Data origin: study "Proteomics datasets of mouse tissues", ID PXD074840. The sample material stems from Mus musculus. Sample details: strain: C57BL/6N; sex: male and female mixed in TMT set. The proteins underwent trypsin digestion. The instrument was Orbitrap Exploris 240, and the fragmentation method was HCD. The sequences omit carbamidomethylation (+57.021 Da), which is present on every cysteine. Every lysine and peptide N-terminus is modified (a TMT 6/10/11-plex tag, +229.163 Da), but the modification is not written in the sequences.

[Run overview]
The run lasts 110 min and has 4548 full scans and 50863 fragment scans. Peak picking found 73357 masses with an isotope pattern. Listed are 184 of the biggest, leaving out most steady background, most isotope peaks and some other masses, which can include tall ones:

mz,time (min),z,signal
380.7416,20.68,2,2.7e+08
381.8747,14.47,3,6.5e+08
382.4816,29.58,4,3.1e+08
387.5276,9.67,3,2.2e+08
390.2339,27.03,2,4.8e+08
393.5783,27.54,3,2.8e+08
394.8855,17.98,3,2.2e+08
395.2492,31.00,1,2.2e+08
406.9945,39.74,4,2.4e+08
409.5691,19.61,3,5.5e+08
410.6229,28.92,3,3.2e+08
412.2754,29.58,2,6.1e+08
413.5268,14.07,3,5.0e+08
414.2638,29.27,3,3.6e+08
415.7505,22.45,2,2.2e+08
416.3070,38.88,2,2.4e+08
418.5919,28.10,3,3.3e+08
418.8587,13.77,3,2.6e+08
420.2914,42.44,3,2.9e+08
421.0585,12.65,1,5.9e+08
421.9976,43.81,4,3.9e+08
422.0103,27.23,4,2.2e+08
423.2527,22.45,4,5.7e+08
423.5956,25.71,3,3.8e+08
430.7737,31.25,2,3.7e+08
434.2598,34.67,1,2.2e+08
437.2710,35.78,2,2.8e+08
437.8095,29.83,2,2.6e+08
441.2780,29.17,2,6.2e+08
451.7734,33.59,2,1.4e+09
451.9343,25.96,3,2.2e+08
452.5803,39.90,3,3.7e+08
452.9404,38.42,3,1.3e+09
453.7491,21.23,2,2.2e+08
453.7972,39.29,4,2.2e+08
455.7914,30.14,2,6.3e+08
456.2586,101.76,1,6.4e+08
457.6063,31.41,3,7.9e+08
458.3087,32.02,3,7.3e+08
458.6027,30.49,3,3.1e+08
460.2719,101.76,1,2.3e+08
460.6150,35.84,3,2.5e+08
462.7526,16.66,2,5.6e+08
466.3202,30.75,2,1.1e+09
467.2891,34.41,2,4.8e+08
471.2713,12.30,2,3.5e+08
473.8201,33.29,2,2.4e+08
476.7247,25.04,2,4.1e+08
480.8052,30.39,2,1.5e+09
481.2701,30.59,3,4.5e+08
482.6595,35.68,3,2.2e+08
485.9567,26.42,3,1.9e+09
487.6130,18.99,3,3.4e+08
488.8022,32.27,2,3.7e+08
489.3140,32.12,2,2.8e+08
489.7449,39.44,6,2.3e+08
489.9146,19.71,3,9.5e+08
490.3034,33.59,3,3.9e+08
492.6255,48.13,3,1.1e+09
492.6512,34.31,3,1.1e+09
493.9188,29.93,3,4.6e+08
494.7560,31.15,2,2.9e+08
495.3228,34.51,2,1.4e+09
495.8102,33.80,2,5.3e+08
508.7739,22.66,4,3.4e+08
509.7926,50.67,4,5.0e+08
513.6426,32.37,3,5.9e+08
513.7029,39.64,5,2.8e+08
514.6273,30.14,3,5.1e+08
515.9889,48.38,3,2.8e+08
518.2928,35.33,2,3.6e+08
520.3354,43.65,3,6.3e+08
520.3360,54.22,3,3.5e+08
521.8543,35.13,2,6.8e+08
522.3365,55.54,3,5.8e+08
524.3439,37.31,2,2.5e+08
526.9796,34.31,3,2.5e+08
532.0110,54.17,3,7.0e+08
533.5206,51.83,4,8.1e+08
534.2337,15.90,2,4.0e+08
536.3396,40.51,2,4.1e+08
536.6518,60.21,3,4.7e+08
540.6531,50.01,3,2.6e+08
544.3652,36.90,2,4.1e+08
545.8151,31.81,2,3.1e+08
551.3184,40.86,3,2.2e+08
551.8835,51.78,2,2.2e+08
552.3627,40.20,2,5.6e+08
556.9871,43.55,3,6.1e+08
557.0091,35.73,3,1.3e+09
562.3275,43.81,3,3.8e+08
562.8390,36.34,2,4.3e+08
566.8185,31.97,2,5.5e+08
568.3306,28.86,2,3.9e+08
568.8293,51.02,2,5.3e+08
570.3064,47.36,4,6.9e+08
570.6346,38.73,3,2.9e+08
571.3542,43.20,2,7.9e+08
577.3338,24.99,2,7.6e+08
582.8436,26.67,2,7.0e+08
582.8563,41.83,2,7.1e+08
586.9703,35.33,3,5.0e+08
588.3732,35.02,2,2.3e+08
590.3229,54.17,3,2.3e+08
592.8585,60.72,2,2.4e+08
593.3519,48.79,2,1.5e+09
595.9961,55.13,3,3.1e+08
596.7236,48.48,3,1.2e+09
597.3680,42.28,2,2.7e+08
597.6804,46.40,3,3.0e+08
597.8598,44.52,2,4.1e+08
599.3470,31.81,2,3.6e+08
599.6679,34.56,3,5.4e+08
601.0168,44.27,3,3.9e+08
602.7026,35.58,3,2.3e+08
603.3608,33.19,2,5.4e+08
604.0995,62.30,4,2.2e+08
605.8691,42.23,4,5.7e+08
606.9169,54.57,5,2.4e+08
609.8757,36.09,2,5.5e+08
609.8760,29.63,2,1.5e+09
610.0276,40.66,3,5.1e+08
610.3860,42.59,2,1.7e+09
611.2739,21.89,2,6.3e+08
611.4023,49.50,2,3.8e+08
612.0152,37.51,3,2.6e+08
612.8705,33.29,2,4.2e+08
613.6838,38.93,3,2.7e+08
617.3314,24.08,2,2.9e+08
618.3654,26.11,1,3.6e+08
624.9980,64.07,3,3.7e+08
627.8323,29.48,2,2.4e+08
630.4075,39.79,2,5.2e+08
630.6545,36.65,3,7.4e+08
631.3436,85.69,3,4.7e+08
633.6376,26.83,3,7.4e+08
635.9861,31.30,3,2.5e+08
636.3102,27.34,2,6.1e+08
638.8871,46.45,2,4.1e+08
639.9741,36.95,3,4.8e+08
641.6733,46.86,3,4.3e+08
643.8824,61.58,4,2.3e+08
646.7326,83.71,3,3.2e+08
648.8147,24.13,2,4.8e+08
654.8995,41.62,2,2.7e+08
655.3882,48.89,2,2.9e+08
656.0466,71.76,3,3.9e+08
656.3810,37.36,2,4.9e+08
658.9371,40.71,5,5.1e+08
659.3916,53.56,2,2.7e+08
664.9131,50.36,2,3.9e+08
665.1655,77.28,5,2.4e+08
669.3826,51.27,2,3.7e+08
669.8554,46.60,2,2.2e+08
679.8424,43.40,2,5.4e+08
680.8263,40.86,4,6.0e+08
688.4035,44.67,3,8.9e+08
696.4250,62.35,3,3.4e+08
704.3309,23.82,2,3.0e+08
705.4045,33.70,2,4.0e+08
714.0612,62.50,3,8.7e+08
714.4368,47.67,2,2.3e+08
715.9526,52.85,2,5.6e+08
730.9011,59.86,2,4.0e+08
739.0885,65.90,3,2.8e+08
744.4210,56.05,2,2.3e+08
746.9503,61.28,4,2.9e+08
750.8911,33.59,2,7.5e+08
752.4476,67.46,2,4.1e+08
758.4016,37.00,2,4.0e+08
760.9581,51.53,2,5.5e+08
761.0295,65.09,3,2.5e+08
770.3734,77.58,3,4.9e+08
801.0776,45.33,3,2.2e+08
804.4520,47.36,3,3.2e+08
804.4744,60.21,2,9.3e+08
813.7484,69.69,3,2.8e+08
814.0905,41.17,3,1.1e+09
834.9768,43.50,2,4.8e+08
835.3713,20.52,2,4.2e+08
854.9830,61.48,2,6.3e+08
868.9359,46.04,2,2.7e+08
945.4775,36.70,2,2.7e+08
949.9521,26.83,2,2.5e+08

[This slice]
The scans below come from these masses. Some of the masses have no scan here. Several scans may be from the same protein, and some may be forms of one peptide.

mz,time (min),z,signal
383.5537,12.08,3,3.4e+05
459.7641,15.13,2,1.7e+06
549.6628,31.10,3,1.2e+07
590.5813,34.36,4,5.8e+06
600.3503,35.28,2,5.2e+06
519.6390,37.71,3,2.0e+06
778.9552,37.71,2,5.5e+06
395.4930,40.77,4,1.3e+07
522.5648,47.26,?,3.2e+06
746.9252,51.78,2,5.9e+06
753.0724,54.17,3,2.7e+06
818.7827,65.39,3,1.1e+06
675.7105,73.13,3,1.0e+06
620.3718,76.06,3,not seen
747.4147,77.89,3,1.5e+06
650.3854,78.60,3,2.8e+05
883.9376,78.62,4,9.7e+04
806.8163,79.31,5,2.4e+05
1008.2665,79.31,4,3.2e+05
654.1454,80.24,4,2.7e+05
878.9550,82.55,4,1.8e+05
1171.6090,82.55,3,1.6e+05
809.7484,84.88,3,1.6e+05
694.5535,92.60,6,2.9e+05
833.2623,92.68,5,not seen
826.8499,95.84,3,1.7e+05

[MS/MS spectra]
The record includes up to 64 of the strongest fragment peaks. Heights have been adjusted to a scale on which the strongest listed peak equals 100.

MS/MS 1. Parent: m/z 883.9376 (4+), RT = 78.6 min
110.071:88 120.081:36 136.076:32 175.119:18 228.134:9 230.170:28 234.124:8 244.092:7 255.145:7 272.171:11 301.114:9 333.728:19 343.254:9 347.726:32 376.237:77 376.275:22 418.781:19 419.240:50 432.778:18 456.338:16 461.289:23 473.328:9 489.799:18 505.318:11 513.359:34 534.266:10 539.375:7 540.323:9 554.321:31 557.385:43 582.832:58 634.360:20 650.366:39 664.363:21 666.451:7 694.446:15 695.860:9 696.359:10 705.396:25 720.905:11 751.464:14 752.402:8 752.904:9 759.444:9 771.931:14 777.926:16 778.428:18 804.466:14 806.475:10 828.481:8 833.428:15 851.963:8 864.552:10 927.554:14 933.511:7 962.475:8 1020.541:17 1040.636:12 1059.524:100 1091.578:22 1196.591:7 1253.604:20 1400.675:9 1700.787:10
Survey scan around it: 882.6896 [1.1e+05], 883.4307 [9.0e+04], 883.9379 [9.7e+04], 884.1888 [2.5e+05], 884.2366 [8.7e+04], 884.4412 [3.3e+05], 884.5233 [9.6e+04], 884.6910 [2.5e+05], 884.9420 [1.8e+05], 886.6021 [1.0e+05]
Marked peaks:
110.071	Imm-H
120.081	Imm-F
136.076	Imm-Y
175.119	y1
228.134	internal LN
230.170	cleaved tag
244.092	internal NE
255.145	y2-NH3
272.171	y2
301.114	internal GNE
343.254	b1
347.726	b4²⁺
376.237	b5²⁺
419.240	y3
432.778	b6²⁺
456.338	b2
461.289	b7²⁺
489.799	b8²⁺
534.266	y4
539.375	b3-H2O
554.321	b9²⁺
557.385	b3
582.832	b10²⁺
664.363	b11²⁺
666.451	a4
694.446	b4
720.905	b12²⁺
751.464	b5
777.926	b13²⁺
778.428	b13²⁺ 13C
833.428	y6
864.552	b6
962.475	y7
1059.524	y8
1196.591	y9
1253.604	y10
1400.675	y11
1700.787	y14
Hits:
- LITHGLGGEGYLNFMGNEFGHPEWLDFPR: 99%

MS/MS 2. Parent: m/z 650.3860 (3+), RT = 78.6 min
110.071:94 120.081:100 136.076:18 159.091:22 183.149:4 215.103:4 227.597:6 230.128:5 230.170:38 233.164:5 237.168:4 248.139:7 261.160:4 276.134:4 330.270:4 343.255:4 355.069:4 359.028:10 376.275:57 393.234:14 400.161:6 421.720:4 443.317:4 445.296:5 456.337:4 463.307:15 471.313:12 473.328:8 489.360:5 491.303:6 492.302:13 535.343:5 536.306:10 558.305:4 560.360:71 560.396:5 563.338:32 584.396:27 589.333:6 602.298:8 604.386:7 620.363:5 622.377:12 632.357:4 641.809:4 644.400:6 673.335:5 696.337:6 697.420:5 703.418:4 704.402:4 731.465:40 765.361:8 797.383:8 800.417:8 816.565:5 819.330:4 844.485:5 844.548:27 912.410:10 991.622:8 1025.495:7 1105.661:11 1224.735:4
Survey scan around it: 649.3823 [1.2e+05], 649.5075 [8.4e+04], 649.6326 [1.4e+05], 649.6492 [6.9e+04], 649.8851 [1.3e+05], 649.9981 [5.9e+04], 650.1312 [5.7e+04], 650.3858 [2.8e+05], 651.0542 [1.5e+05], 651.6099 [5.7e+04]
Marked peaks:
110.071	Imm-H
120.081	Imm-F
230.170	cleaved tag
233.164	internal LF-CO
261.160	internal LF
376.275	y1
443.317	a3
445.296	y2-H2O
463.307	y2
471.313	b3
560.360	y3
584.396	b4
697.420	y4
731.465	b5
844.485	y5
844.548	b6
991.622	b7
1105.661	b8
Hits:
- AGLLFIFNFHPSK: 99%

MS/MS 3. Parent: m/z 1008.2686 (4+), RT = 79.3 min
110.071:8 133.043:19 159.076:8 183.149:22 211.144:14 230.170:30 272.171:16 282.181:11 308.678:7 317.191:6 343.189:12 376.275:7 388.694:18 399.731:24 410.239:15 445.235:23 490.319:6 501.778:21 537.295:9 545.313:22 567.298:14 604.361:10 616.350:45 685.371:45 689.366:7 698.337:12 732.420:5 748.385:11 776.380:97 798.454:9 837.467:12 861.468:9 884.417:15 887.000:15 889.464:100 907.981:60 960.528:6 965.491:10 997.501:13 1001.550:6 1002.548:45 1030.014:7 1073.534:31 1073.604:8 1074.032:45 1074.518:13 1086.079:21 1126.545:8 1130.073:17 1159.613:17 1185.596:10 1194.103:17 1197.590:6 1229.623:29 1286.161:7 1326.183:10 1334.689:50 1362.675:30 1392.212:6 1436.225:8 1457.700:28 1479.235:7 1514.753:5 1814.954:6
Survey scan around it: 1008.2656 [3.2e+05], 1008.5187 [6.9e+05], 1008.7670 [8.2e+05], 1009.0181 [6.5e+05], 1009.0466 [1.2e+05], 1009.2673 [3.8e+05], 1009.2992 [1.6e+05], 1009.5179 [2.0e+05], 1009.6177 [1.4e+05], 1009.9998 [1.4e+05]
Marked peaks:
110.071	Imm-H
133.043	Imm-C(cam)
159.076	internal AS
183.149	internal PL-CO
211.144	internal PL
230.170	cleaved tag
272.171	y2
282.181	internal PLA
410.239	internal PLAQ
545.313	b3
567.298	y5
616.350	b4
689.366	internal SEDK
698.337	y6
748.385	a5
776.380	b5
861.468	a6
884.417	y7
889.464	b6
907.981	y13²⁺
965.491	y14²⁺
997.501	y8
1002.548	b7
1030.014	y15²⁺
1073.534	y16²⁺
1074.032	y16²⁺ 13C
1126.545	y9
1130.073	y17²⁺
1185.596	y18-NH3²⁺
1194.103	y18²⁺
1197.590	y10
1229.623	y19²⁺
1286.161	y20²⁺
1326.183	y21-NH3²⁺
1334.689	y21²⁺
1362.675	b11
1392.212	y22²⁺
1457.700	y12
1479.235	y24²⁺
1514.753	y25²⁺
1814.954	y13
Hits:
- SEVACLLASSDPLAQISEDKPYAELWMGTHPR: 99%

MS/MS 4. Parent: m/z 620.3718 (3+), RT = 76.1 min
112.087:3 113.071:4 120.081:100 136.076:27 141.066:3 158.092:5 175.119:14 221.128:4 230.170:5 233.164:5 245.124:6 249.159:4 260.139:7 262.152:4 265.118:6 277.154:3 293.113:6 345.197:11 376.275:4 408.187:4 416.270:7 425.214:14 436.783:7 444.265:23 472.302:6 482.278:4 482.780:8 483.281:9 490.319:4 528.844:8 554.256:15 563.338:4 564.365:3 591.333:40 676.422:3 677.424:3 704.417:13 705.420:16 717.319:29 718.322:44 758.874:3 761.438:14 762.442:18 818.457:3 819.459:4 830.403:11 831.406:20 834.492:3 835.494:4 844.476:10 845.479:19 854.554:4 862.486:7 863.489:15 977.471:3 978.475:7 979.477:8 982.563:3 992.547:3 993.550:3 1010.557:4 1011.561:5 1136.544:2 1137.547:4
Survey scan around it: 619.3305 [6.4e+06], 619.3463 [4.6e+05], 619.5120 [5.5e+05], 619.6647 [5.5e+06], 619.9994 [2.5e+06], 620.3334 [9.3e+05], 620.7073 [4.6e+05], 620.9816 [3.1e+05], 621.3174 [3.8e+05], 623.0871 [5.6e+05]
Marked peaks: none made
Hits: none found

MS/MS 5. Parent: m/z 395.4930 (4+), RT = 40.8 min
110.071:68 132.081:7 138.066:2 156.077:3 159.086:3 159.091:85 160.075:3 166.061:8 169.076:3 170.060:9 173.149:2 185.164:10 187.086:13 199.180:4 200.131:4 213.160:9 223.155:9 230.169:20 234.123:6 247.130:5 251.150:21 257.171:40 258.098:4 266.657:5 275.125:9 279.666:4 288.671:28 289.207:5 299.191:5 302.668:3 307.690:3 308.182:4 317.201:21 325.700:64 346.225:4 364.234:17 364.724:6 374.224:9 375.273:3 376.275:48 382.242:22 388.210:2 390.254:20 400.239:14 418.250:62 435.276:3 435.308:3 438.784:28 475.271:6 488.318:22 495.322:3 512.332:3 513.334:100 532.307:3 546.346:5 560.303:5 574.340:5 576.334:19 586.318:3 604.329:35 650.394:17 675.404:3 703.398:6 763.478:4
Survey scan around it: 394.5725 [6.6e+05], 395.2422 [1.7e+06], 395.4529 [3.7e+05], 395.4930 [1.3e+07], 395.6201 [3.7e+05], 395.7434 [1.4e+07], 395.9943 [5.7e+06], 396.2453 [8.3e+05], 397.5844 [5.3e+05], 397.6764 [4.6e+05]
Marked peaks:
110.071	Imm-H
159.091	Imm-W
185.164	internal VI-CO
213.160	internal VI
223.155	internal LH-CO
230.169	cleaved tag
247.130	internal HH-CO
251.150	internal LH
257.171	y2²⁺
275.125	internal HH
289.207	a1
317.201	b1
325.700	y3²⁺
364.234	internal ILH
376.275	y1
382.242	y4²⁺
388.210	internal LHH
390.254	a2
400.239	b2-H2O
418.250	b2
438.784	y5²⁺
488.318	y6²⁺
495.322	y2-H2O
513.334	y2
576.334	a3
586.318	b3-H2O
604.329	b3
650.394	y3
675.404	a4
703.398	b4
763.478	y4
Hits:
- STWVILHHK: 99%

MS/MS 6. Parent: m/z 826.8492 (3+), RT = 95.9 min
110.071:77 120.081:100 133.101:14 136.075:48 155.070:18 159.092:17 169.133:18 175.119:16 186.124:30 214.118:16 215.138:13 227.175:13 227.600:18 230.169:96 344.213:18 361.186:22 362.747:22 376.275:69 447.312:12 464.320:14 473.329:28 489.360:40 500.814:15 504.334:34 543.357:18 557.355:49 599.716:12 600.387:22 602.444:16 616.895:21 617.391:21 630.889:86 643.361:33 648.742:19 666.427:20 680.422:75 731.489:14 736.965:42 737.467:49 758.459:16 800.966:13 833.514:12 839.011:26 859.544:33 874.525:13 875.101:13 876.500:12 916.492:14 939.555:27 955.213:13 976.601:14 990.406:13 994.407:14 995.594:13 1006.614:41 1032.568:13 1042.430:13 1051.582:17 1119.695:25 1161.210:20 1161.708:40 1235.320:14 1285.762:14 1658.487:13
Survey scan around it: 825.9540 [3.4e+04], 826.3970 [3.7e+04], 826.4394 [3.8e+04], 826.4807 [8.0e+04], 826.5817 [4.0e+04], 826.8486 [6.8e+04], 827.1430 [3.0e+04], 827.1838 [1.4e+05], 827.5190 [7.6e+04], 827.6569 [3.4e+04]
Marked peaks:
120.081	Imm-F
227.175	internal IL
230.169	cleaved tag
344.213	b1
376.275	y1
489.360	y2
500.814	b5²⁺
557.355	b6²⁺
602.444	y3
630.889	b7²⁺
643.361	b4
680.422	b8²⁺
731.489	y4
736.965	b9²⁺
737.467	b9²⁺ 13C
839.011	b11²⁺
859.544	y6
874.525	b12²⁺
995.594	b14²⁺
1006.614	y7
1119.695	y8
Hits:
- NAIDKLFVLFGAEILK: 99%

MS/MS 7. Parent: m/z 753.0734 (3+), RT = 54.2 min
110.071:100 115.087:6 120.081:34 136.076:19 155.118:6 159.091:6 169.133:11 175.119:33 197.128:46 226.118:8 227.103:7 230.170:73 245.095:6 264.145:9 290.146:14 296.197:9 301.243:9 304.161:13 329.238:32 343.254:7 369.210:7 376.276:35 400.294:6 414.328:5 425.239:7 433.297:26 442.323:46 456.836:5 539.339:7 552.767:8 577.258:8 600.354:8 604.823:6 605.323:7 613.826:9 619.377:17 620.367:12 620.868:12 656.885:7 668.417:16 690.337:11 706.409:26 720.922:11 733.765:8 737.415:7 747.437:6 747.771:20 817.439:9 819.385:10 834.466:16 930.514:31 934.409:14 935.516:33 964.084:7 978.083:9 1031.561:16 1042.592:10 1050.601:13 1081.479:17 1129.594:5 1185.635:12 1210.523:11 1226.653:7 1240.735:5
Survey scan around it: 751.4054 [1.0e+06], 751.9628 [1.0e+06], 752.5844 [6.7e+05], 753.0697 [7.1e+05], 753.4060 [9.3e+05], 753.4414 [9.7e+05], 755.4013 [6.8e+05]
Marked peaks:
110.071	Imm-H
120.081	Imm-F
159.091	Imm-W
227.103	internal PE
230.170	cleaved tag
301.243	a1
329.238	b1
376.276	y1
414.328	a2
433.297	y2
442.323	b2
604.823	y9-H2O²⁺
605.323	y9-H2O²⁺ 13C
613.826	y9²⁺
619.377	y3
668.417	b4
706.409	y4
817.439	y5-NH3
834.466	y5
930.514	b6
935.516	y6
1031.561	b7
1129.594	y8
1185.635	b9
1226.653	y9
Hits:
- VIPEFDTPGHTQSWGK: 99%

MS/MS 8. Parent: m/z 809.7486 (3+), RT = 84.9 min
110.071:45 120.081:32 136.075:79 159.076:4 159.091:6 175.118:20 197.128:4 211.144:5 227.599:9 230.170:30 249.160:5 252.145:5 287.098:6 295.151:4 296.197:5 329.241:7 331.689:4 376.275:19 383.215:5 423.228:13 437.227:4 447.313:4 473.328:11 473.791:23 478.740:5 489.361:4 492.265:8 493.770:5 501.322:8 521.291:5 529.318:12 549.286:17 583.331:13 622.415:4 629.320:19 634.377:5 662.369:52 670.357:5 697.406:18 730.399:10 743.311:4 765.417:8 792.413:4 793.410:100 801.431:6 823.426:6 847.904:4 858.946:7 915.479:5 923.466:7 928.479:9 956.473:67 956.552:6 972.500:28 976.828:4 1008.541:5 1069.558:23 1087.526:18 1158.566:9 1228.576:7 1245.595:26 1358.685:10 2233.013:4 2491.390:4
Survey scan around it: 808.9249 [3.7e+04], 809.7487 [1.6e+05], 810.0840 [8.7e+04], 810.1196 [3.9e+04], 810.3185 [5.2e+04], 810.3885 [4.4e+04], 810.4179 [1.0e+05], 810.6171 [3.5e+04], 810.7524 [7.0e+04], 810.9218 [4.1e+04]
Marked peaks:
110.071	Imm-H
120.081	Imm-F
136.075	Imm-Y
159.076	internal SA
175.118	y1
230.170	cleaved tag
287.098	internal DGN
295.151	y2-NH3
383.215	y3
521.291	a3
549.286	b3
583.331	y5
634.377	a4
662.369	b4
730.399	y6
765.417	a5
793.410	b5
801.431	y7
915.479	y8
928.479	a6
956.473	b6
972.500	y9
1069.558	b7
1087.526	y10
1158.566	y11
1228.576	y12-NH3
1245.595	y12
1358.685	y13
Hits:
- DGFLMYLLSADGNAFSLAHR: 98%

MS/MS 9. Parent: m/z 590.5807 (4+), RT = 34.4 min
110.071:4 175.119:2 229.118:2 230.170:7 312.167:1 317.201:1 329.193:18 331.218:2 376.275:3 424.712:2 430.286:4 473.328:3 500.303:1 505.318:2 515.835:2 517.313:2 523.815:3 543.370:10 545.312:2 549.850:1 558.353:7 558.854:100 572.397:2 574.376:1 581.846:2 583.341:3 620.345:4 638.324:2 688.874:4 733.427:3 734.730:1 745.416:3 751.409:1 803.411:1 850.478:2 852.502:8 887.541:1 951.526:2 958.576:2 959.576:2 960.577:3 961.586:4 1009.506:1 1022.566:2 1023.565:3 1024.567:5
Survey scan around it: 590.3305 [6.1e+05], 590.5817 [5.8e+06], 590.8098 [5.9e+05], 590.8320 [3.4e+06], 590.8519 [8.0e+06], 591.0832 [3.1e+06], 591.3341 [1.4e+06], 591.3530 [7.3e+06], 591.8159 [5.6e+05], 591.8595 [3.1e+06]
Marked peaks:
110.071	Imm-H
230.170	cleaved tag
376.275	y1
500.303	b3
505.318	y2
583.341	b4-H2O
620.345	y3
688.874	b9²⁺
733.427	y4
745.416	b10²⁺
803.411	b6
Hits:
- AAQTSDSEKIHLDEK: 90%
Probably mixed in: TVLPPDGPR/2 at m/z 590.85, with y1 175.119, y3 329.193, b2 430.286, b3 543.370, y6 638.324, y7 751.409, y8 850.478, b6 852.502

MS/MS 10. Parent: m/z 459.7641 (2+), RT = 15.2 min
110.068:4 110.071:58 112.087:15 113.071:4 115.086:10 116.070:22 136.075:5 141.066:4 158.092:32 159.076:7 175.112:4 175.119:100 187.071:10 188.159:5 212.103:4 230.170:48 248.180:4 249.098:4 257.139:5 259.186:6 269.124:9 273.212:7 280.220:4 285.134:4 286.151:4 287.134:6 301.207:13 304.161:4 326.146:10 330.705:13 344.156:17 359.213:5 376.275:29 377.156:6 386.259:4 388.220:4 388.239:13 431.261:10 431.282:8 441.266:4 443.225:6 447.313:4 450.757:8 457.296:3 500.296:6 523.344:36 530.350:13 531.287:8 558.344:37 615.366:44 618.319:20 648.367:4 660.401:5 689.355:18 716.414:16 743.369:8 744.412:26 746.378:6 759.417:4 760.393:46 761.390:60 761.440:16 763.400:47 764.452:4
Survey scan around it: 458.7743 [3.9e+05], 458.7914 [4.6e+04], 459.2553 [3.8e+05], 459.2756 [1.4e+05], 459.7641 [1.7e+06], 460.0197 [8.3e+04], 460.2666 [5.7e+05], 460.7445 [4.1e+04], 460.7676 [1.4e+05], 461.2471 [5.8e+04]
Marked peaks:
112.087	Imm-R-NH3
158.092	y1-NH3
175.119	y1
230.170	cleaved tag
257.139	y5-H2O²⁺
273.212	a1
286.151	y2-H2O
287.134	y2-NH3
301.207	b1
304.161	y2
344.156	y3-NH3
388.239	b2
431.282	a3
441.266	b3-H2O
443.225	y4-NH3
450.757	prec-H2O²⁺
530.350	a4
531.287	y5
558.344	b4
615.366	b5
618.319	y6
716.414	a6
744.412	b6
Hits:
- ASAVGER: 45%

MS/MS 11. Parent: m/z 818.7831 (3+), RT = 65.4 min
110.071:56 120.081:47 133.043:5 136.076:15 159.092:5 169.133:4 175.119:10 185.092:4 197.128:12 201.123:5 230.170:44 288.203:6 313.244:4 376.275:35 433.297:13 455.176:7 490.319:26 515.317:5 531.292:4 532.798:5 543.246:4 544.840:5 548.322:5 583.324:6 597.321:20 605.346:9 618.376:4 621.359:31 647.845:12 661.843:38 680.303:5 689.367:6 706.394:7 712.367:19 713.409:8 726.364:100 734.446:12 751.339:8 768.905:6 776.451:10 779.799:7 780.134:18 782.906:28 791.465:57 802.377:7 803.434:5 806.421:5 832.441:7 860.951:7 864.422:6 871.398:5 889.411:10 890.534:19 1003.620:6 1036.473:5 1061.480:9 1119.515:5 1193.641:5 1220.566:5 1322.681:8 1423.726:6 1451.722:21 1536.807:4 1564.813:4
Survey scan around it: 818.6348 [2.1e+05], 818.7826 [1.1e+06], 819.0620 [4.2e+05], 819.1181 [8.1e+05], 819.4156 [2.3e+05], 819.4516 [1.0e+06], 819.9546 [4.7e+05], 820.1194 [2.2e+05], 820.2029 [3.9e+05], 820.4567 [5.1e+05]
Marked peaks:
120.081	Imm-F
230.170	cleaved tag
376.275	y1
490.319	y2
532.798	b7²⁺
597.321	b8²⁺
621.359	y3
661.843	b9²⁺
726.364	b10²⁺
734.446	y4
782.906	b11²⁺
791.465	y5
832.441	b12²⁺
860.951	b13²⁺
890.534	y6
1003.620	y7
1193.641	b8
1322.681	b9
1423.726	a10
1451.722	b10
1536.807	a11
1564.813	b11
Hits:
- FRSETITEEELVGLMNK: 99%

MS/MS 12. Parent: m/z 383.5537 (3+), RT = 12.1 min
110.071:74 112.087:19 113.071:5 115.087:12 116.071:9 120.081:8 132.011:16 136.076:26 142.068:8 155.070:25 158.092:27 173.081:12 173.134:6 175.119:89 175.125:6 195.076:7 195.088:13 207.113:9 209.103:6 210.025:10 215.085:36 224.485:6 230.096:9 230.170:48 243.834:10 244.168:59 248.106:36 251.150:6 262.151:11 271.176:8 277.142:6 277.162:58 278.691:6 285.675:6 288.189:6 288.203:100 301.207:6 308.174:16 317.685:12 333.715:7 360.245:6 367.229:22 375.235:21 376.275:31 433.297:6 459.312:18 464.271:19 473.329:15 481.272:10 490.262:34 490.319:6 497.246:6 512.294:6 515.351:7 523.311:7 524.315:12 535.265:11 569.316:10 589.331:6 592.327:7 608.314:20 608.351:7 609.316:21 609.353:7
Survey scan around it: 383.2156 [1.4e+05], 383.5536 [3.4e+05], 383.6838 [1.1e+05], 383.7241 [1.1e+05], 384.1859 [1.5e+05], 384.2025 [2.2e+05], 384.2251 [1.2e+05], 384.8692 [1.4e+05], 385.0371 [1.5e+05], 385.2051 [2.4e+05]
Marked peaks:
110.071	Imm-H
112.087	Imm-R-NH3
158.092	y1-NH3
175.119	y1
230.170	cleaved tag
262.151	y2
308.174	internal GHL
367.229	b1
375.235	y3
481.272	b2
512.294	y4
569.316	y5
Hits:
- HNVGHLSR: 99%

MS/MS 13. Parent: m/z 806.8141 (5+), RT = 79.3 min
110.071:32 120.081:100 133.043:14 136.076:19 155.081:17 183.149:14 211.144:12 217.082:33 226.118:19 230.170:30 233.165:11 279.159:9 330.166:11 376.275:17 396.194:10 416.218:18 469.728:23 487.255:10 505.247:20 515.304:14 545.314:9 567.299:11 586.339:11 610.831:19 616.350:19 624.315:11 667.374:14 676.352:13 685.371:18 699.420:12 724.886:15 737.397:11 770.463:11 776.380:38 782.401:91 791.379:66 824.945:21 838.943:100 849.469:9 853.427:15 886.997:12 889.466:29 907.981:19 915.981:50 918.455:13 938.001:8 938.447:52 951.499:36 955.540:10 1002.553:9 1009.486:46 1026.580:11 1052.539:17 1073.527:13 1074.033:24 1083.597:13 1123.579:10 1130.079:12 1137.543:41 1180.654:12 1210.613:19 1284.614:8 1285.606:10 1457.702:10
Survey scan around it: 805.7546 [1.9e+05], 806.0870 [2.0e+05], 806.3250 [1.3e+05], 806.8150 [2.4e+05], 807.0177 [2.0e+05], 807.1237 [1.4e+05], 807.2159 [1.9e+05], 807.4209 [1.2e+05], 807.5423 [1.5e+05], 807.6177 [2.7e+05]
Same neutral mass as scan 3, at another charge and at about the same time. The peaks in common include that scan's b5, b6, b7, y5, y12, y13²⁺, y16²⁺ and y17²⁺.
Marked peaks:
110.071	Imm-H
133.043	Imm-C(cam)
136.076	Imm-Y
230.170	cleaved tag
545.314	b3
567.299	y5
616.350	b4
776.380	b5
889.466	b6
907.981	y13²⁺
1002.553	b7
1073.527	y16²⁺
1074.033	y16²⁺ 13C
1130.079	y17²⁺
1457.702	y12
Hits:
- SEVACLLASSDPLAQISEDKPYAELWMGTHPR: 90%

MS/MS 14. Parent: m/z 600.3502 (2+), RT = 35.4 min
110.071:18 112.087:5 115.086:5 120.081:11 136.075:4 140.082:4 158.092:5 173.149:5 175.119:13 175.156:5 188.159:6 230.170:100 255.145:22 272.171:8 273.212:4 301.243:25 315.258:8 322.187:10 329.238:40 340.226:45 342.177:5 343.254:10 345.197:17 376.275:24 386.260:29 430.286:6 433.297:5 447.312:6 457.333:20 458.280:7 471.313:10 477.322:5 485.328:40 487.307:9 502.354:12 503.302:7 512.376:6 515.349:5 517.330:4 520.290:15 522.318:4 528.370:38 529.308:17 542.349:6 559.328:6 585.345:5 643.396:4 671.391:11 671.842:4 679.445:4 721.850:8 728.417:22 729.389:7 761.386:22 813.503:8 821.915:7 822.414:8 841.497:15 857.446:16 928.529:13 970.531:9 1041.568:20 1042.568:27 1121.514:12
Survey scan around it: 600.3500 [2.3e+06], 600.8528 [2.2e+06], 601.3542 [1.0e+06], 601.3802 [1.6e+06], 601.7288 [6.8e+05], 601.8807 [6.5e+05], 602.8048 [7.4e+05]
Marked peaks:
112.087	Imm-R-NH3
158.092	y1-NH3
175.119	y1
230.170	cleaved tag
255.145	y2-NH3
272.171	y2
315.258	a1
342.177	y3-NH3
343.254	b1
471.313	b2
529.308	y5
542.349	b3
643.396	a4
671.391	b4
728.417	b5
729.389	y7
813.503	a6
841.497	b6
857.446	y8
928.529	b7
Hits:
- LQAEGLSPR: 99%

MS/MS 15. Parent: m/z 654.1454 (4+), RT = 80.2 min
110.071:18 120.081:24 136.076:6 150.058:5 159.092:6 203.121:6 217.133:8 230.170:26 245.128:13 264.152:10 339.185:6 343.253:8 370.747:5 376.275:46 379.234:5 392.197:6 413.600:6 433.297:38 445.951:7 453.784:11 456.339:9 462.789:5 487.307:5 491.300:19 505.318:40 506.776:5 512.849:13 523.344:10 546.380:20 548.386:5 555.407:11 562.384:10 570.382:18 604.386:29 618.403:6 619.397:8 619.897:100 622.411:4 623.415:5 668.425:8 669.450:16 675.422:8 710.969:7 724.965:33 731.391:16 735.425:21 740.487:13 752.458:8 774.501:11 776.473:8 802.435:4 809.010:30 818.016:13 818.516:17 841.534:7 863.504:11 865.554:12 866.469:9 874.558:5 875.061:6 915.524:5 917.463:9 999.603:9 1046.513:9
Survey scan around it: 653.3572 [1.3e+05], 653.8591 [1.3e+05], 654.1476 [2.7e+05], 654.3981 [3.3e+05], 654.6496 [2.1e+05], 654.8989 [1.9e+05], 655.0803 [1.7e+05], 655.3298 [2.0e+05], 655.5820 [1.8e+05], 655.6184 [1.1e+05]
Marked peaks:
230.170	cleaved tag
343.253	b1
376.275	y1
456.339	b2
487.307	y2-H2O
505.318	y2
512.849	b5²⁺
562.384	b6²⁺
604.386	y3
619.897	b7²⁺
668.425	b8²⁺
724.965	b9²⁺
735.425	y4
774.501	b10²⁺
809.010	b11-H2O²⁺
818.016	b11²⁺
818.516	b11²⁺ 13C
865.554	b12-H2O²⁺
866.469	y5
874.558	b12²⁺
875.061	b12²⁺ 13C
Hits:
- ILPNKVDPLVSLMMVEK: 98%

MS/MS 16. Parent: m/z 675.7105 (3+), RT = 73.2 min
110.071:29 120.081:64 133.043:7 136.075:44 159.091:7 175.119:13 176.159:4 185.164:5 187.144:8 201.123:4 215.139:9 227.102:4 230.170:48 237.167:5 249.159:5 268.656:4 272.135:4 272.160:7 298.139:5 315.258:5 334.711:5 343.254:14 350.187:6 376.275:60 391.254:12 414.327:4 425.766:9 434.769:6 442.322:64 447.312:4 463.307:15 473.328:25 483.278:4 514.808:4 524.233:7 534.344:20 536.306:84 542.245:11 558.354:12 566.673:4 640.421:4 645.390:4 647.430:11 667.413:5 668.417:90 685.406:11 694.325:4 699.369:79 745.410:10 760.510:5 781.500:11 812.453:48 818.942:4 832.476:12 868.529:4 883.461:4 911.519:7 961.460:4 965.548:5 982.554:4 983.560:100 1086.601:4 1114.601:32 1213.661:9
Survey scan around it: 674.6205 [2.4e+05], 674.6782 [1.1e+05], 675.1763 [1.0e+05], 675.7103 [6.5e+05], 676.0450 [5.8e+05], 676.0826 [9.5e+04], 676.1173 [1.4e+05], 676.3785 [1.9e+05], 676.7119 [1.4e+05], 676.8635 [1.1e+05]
Marked peaks:
133.043	Imm-C(cam)
136.075	Imm-Y
201.123	internal LS
227.102	internal PE
230.170	cleaved tag
268.656	y2²⁺
315.258	a1
343.254	b1
350.187	y3²⁺
376.275	y1
414.327	a2
442.322	b2
536.306	y2
542.245	internal PELSD
640.421	a4
668.417	b4
699.369	y3
781.500	b5
812.453	y4
868.529	b6
911.519	y5
965.548	b7-H2O
983.560	b7
1086.601	a8
1114.601	b8
1213.661	b9
Hits:
- LVPELSDMVIYCK: 99%

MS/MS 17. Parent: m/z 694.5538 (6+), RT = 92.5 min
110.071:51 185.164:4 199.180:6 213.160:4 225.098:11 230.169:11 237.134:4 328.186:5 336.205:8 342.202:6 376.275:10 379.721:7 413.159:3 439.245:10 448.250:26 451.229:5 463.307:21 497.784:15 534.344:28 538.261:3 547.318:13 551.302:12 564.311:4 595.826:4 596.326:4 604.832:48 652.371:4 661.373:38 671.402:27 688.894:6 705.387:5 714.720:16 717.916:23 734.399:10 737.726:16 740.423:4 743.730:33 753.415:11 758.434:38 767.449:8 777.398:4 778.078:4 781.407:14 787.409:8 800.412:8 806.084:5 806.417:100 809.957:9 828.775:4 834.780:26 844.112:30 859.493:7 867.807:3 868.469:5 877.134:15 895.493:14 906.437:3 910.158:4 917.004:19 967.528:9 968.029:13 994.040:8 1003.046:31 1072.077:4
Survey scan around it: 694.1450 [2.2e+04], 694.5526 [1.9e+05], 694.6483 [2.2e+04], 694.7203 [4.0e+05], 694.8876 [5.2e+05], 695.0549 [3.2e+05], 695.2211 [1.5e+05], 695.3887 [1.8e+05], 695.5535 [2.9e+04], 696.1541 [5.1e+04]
Marked peaks:
110.071	Imm-H
185.164	internal LV-CO
213.160	internal LV
225.098	internal HS
230.169	cleaved tag
237.134	internal VH
328.186	internal LVD
336.205	y4²⁺
342.202	internal ELV
376.275	y1
379.721	y5²⁺
413.159	internal HSMG
439.245	y6-H2O²⁺
448.250	y6²⁺
451.229	internal DVVH
463.307	y2
497.784	y7²⁺
534.344	y3
547.318	y8²⁺
551.302	b3
595.826	y9-H2O²⁺
596.326	y9-H2O²⁺ 13C
604.832	y9²⁺
652.371	y10-H2O²⁺
661.373	y10²⁺
671.402	y4
688.894	b8²⁺
714.720	b15³⁺
717.916	y11²⁺
740.423	y5-H2O
743.730	b16³⁺
753.415	b9²⁺
758.434	y5
767.449	y12²⁺
777.398	b5
787.409	b17³⁺
806.417	b18³⁺
809.957	b10²⁺
844.112	b19³⁺
859.493	b11²⁺
877.134	b20³⁺
895.493	y6
906.437	b6
910.158	b21³⁺
917.004	b12²⁺
967.528	b13²⁺
968.029	b13²⁺ 13C
994.040	b14-H2O²⁺
1003.046	b14²⁺
Hits:
- YGTPEELKELVDTAHSMGIVVLLDVVHSHASK: 99%

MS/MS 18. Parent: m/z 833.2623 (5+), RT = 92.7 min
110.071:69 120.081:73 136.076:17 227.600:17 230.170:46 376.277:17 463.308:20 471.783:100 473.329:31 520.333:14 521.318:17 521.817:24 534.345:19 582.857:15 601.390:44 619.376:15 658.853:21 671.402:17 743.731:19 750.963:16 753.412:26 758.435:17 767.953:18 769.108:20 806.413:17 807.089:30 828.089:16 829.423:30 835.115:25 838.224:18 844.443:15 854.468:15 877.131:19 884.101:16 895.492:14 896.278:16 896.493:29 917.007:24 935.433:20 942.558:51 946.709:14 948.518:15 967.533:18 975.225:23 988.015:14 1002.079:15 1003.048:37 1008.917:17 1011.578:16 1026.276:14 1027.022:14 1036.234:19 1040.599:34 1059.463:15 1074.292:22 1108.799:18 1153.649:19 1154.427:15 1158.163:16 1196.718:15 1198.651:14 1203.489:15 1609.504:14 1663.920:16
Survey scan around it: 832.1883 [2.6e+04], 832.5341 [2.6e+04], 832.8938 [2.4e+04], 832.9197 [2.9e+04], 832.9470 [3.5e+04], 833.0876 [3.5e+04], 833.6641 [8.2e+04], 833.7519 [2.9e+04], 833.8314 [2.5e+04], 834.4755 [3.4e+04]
The same neutral mass as scan 17, at another charge and at about the same time. Shared peaks include that scan's b18³⁺, b20³⁺, y1, y2, y3, y4, y5 and y6.
Marked peaks:
110.071	Imm-H
136.076	Imm-Y
230.170	cleaved tag
376.277	y1
463.308	y2
534.345	y3
671.402	y4
743.731	b16³⁺
753.412	b9²⁺
758.435	y5
806.413	b18³⁺
877.131	b20³⁺
895.492	y6
917.007	b12²⁺
967.533	b13²⁺
1002.079	y17-H2O²⁺
1003.048	b14²⁺
Hits:
- YGTPEELKELVDTAHSMGIVVLLDVVHSHASK: 90%

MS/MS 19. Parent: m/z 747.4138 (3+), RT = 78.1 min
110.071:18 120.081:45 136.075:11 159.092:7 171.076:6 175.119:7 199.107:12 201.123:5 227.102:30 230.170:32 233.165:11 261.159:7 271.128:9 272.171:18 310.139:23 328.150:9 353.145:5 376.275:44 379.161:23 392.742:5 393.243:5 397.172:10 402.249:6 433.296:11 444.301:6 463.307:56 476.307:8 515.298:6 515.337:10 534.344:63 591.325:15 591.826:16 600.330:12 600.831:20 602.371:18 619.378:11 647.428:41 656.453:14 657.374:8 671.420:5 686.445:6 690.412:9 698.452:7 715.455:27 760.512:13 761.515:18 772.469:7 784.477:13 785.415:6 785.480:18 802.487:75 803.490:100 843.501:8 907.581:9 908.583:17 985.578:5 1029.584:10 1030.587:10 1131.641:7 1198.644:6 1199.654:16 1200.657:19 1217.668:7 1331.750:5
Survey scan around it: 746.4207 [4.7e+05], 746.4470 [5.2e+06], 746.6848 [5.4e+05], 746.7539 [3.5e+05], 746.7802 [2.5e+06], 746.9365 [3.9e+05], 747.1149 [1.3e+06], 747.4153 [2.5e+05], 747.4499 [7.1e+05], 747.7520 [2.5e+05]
Marked peaks:
120.081	Imm-F
136.075	Imm-Y
159.092	Imm-W
230.170	cleaved tag
376.275	y1
433.296	y2
476.307	b2
619.378	y3
686.445	b4
690.412	y4
1131.641	b8
Hits:
- VFPLSCVVQQYAWGK: 90%
Probably mixed in: TLASLSPETSLFIIASK/3 at m/z 746.11, with b2 444.301, y2 463.307, b3 515.337, y3 534.344, b4 602.371, y4 647.428, b5 715.455, y5 760.512, b6 802.487, y6 907.581

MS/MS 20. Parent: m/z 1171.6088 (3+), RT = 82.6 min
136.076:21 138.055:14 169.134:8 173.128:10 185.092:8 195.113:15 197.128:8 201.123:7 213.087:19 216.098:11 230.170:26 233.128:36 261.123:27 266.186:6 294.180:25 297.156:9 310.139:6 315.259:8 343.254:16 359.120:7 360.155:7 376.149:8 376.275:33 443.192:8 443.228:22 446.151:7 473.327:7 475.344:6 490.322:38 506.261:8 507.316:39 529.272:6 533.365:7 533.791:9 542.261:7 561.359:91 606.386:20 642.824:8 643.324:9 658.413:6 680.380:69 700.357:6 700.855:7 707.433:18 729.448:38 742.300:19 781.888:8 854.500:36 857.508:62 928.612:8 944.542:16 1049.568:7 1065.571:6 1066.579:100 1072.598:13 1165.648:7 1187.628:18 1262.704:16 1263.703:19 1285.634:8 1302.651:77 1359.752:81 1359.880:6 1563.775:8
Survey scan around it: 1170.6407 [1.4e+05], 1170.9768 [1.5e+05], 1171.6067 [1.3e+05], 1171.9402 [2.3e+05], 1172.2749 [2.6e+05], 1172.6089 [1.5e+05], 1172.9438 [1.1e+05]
Marked peaks:
136.076	Imm-Y
169.134	internal PV-CO
173.128	internal LS-CO
185.092	internal DP-CO
195.113	internal PP
197.128	internal PV
201.123	internal LS
213.087	internal DP
216.098	internal QS
230.170	cleaved tag
233.128	internal PY-CO
261.123	internal PY
294.180	internal PPV
297.156	internal PAQ
310.139	internal DPP
315.259	a1
343.254	b1
359.120	internal QDD
360.155	internal PDF
376.149	internal DPY
376.275	y1
446.151	internal SQDD
490.322	b2
506.261	internal PPVPD
507.316	y2
533.365	a3
533.791	y7²⁺
561.359	b3
606.386	y3
658.413	b4
680.380	y10²⁺
707.433	y4
729.448	b5
854.500	y5
857.508	b6
944.542	b7
1066.579	y7
1072.598	b8
1165.648	y8
1187.628	b9
1262.704	y9
1263.703	y9 13C
1285.634	b10-NH3
1302.651	b10
1359.752	y10
Hits:
- LFAPAQSQDDPYLSIYDPPVPDFTVMK: 99%

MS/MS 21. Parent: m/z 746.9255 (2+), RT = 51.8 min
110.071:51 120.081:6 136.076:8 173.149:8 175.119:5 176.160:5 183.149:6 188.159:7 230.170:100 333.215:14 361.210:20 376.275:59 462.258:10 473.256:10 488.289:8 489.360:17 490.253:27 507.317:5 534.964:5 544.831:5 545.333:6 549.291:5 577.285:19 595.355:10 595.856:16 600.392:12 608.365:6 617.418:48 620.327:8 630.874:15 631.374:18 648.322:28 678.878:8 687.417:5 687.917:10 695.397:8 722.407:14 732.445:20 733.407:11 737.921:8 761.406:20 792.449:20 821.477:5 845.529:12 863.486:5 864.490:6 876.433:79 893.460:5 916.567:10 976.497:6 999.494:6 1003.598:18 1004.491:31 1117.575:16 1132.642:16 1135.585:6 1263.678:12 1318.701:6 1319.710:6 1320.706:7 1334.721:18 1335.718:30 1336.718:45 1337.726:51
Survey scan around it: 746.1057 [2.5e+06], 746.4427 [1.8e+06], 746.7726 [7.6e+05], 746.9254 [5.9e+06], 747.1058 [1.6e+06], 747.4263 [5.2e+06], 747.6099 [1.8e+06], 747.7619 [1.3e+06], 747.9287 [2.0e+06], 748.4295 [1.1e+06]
Marked peaks:
230.170	cleaved tag
333.215	a1
361.210	b1
376.275	y1
462.258	a2
489.360	y2
490.253	b2
549.291	a3
577.285	b3
600.392	y3-NH3
617.418	y3
620.327	a4
648.322	b4
732.445	y4
733.407	a5
737.921	prec-H2O²⁺
761.406	b5
845.529	y5
876.433	b6
916.567	y6
976.497	a7
1003.598	y7
1004.491	b7
1117.575	b8
1132.642	y8
Hits:
- MESALDQLK: 99%
Probably mixed in: MQKEITALAPSTMK/3 at m/z 746.11, with y2 507.317, y3 608.365, y4 695.397, y5 792.449, y6 863.486

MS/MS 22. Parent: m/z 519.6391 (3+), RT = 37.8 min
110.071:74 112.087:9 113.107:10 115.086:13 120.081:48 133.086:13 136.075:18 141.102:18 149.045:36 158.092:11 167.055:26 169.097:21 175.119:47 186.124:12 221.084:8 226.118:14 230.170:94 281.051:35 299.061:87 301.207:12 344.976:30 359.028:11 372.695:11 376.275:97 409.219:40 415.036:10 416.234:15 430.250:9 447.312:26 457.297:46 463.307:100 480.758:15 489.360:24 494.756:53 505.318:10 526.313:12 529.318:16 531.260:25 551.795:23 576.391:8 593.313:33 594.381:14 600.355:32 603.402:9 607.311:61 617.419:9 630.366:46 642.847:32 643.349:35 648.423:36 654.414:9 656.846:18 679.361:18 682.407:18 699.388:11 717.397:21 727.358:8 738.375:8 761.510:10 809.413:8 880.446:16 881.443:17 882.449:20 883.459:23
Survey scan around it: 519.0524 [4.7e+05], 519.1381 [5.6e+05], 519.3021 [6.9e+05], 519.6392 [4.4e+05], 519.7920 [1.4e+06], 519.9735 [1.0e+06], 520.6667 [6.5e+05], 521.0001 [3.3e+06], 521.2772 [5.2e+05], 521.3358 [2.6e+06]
Marked peaks:
230.170	cleaved tag
376.275	y1
457.297	b3
489.360	y2
617.419	y3
654.414	a5
682.407	b5
Hits:
- LGGPQEEQIK: 90%
Probably mixed in: ALTDSFR/2 at m/z 519.79, with y1 175.119, y3 409.219, b4 630.366, b5 717.397, y6 738.375

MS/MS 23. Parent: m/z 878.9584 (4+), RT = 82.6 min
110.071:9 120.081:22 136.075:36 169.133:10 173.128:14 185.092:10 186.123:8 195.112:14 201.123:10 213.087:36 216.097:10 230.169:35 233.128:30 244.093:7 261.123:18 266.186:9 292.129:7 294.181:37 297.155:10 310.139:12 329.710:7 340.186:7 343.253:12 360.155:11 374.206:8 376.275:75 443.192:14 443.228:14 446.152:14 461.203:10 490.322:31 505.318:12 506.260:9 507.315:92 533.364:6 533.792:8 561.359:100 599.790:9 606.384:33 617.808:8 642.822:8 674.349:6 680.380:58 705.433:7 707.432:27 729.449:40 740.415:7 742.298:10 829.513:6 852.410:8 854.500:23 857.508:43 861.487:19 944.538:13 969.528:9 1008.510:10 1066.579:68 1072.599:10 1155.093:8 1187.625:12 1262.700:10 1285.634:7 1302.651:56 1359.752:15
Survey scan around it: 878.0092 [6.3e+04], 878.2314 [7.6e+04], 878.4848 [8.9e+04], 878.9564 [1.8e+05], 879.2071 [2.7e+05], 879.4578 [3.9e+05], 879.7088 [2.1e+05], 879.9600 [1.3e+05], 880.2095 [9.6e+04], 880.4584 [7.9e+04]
The same neutral mass as scan 20, at another charge and at about the same time. Recurring here: scan 20's y3, y4, y5, y7, y7²⁺, y9, y10 and y10²⁺.
Marked peaks:
120.081	Imm-F
136.075	Imm-Y
173.128	internal LS-CO
185.092	internal DP-CO
195.112	internal PP
201.123	internal LS
213.087	internal DP
216.097	internal QS
230.169	cleaved tag
233.128	internal PY-CO
244.093	internal QD
261.123	internal PY
294.181	internal PPV
297.155	internal PAQ
310.139	internal DPP
343.253	b1
360.155	internal PDF
374.206	internal PYL
376.275	y1
446.152	internal SQDD
461.203	internal PDFT
490.322	b2
506.260	internal PPVPD
507.315	y2
533.364	a3
533.792	y7²⁺
561.359	b3
606.384	y3
680.380	y10²⁺
707.432	y4
729.449	b5
829.513	a6
854.500	y5
857.508	b6
944.538	b7
969.528	y6
1066.579	y7
1072.599	b8
1187.625	b9
1262.700	y9
1285.634	b10-NH3
1302.651	b10
1359.752	y10
Hits:
- LFAPAQSQDDPYLSIYDPPVPDFTVMK: 99%

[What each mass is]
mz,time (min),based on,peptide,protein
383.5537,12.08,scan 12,HNVGHLSR,Plcd1
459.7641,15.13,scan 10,ASAVGER (only a guess),"Hexb, if the peptide is right"
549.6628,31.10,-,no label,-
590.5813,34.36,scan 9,AAQTSDSEKIHLDEK,Taldo1
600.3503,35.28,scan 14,LQAEGLSPR,Cbr1 (or a close relative)
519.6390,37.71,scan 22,LGGPQEEQIK,Taldo1
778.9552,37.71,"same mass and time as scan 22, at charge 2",LGGPQEEQIK,Taldo1
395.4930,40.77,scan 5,STWVILHHK,Cyb5a
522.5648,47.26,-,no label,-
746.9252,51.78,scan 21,MESALDQLK,Taldo1
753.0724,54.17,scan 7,VIPEFDTPGHTQSWGK,Hexb
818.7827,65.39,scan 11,FRSETITEEELVGLMNK,Cbr1
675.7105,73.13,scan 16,LVPELSDMVIYCK,Plcd1
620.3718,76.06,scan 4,no label,-
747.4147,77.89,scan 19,VFPLSCVVQQYAWGK,Mpi
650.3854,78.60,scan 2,AGLLFIFNFHPSK,Gbe1
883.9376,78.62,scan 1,LITHGLGGEGYLNFMGNEFGHPEWLDFPR,Gbe1
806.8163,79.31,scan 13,SEVACLLASSDPLAQISEDKPYAELWMGTHPR,Mpi
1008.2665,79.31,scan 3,SEVACLLASSDPLAQISEDKPYAELWMGTHPR,Mpi
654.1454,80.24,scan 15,ILPNKVDPLVSLMMVEK,Psmc5
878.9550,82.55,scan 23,LFAPAQSQDDPYLSIYDPPVPDFTVMK,Mpi
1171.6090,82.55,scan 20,LFAPAQSQDDPYLSIYDPPVPDFTVMK,Mpi
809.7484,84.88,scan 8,DGFLMYLLSADGNAFSLAHR,Plcd1
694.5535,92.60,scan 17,YGTPEELKELVDTAHSMGIVVLLDVVHSHASK,Gbe1
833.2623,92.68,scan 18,YGTPEELKELVDTAHSMGIVVLLDVVHSHASK,Gbe1
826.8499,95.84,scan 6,NAIDKLFVLFGAEILK,Taldo1

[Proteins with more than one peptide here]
- Scans 1, 2, 17 and 18: 3 peptides of 1,4-alpha-glucan-branching enzyme (Gbe1, Q9D6Y9). These scans cover residues 263-294, 525-553 and 619-631 of its 702 residues.
- Scans 3, 13, 19, 20 and 23: 3 peptides of Mannose-6-phosphate isomerase (Mpi, Q924M7). These scans cover residues 6-20, 25-56 and 323-349 of its 423 residues.
- Scans 6, 9, 21 and 22: 4 peptides of Transaldolase (Taldo1, Q93092). These scans cover residues 11-19, 72-97 and 278-292 of its 337 residues.
- Scans 8, 12 and 16: 3 peptides of 1-phosphatidylinositol 4,5-bisphosphate phosphodiesterase delta-1 (Plcd1, Q8R3B1). These scans cover residues 273-292, 488-500 and 542-549 of its 756 residues.
- Scans 11 and 14: 2 peptides of Carbonyl reductase [NADPH] 1 (Cbr1, P48758). These scans cover residues 50-58 and 158-174 of its 277 residues. 1 of the peptides could also come from a close relative.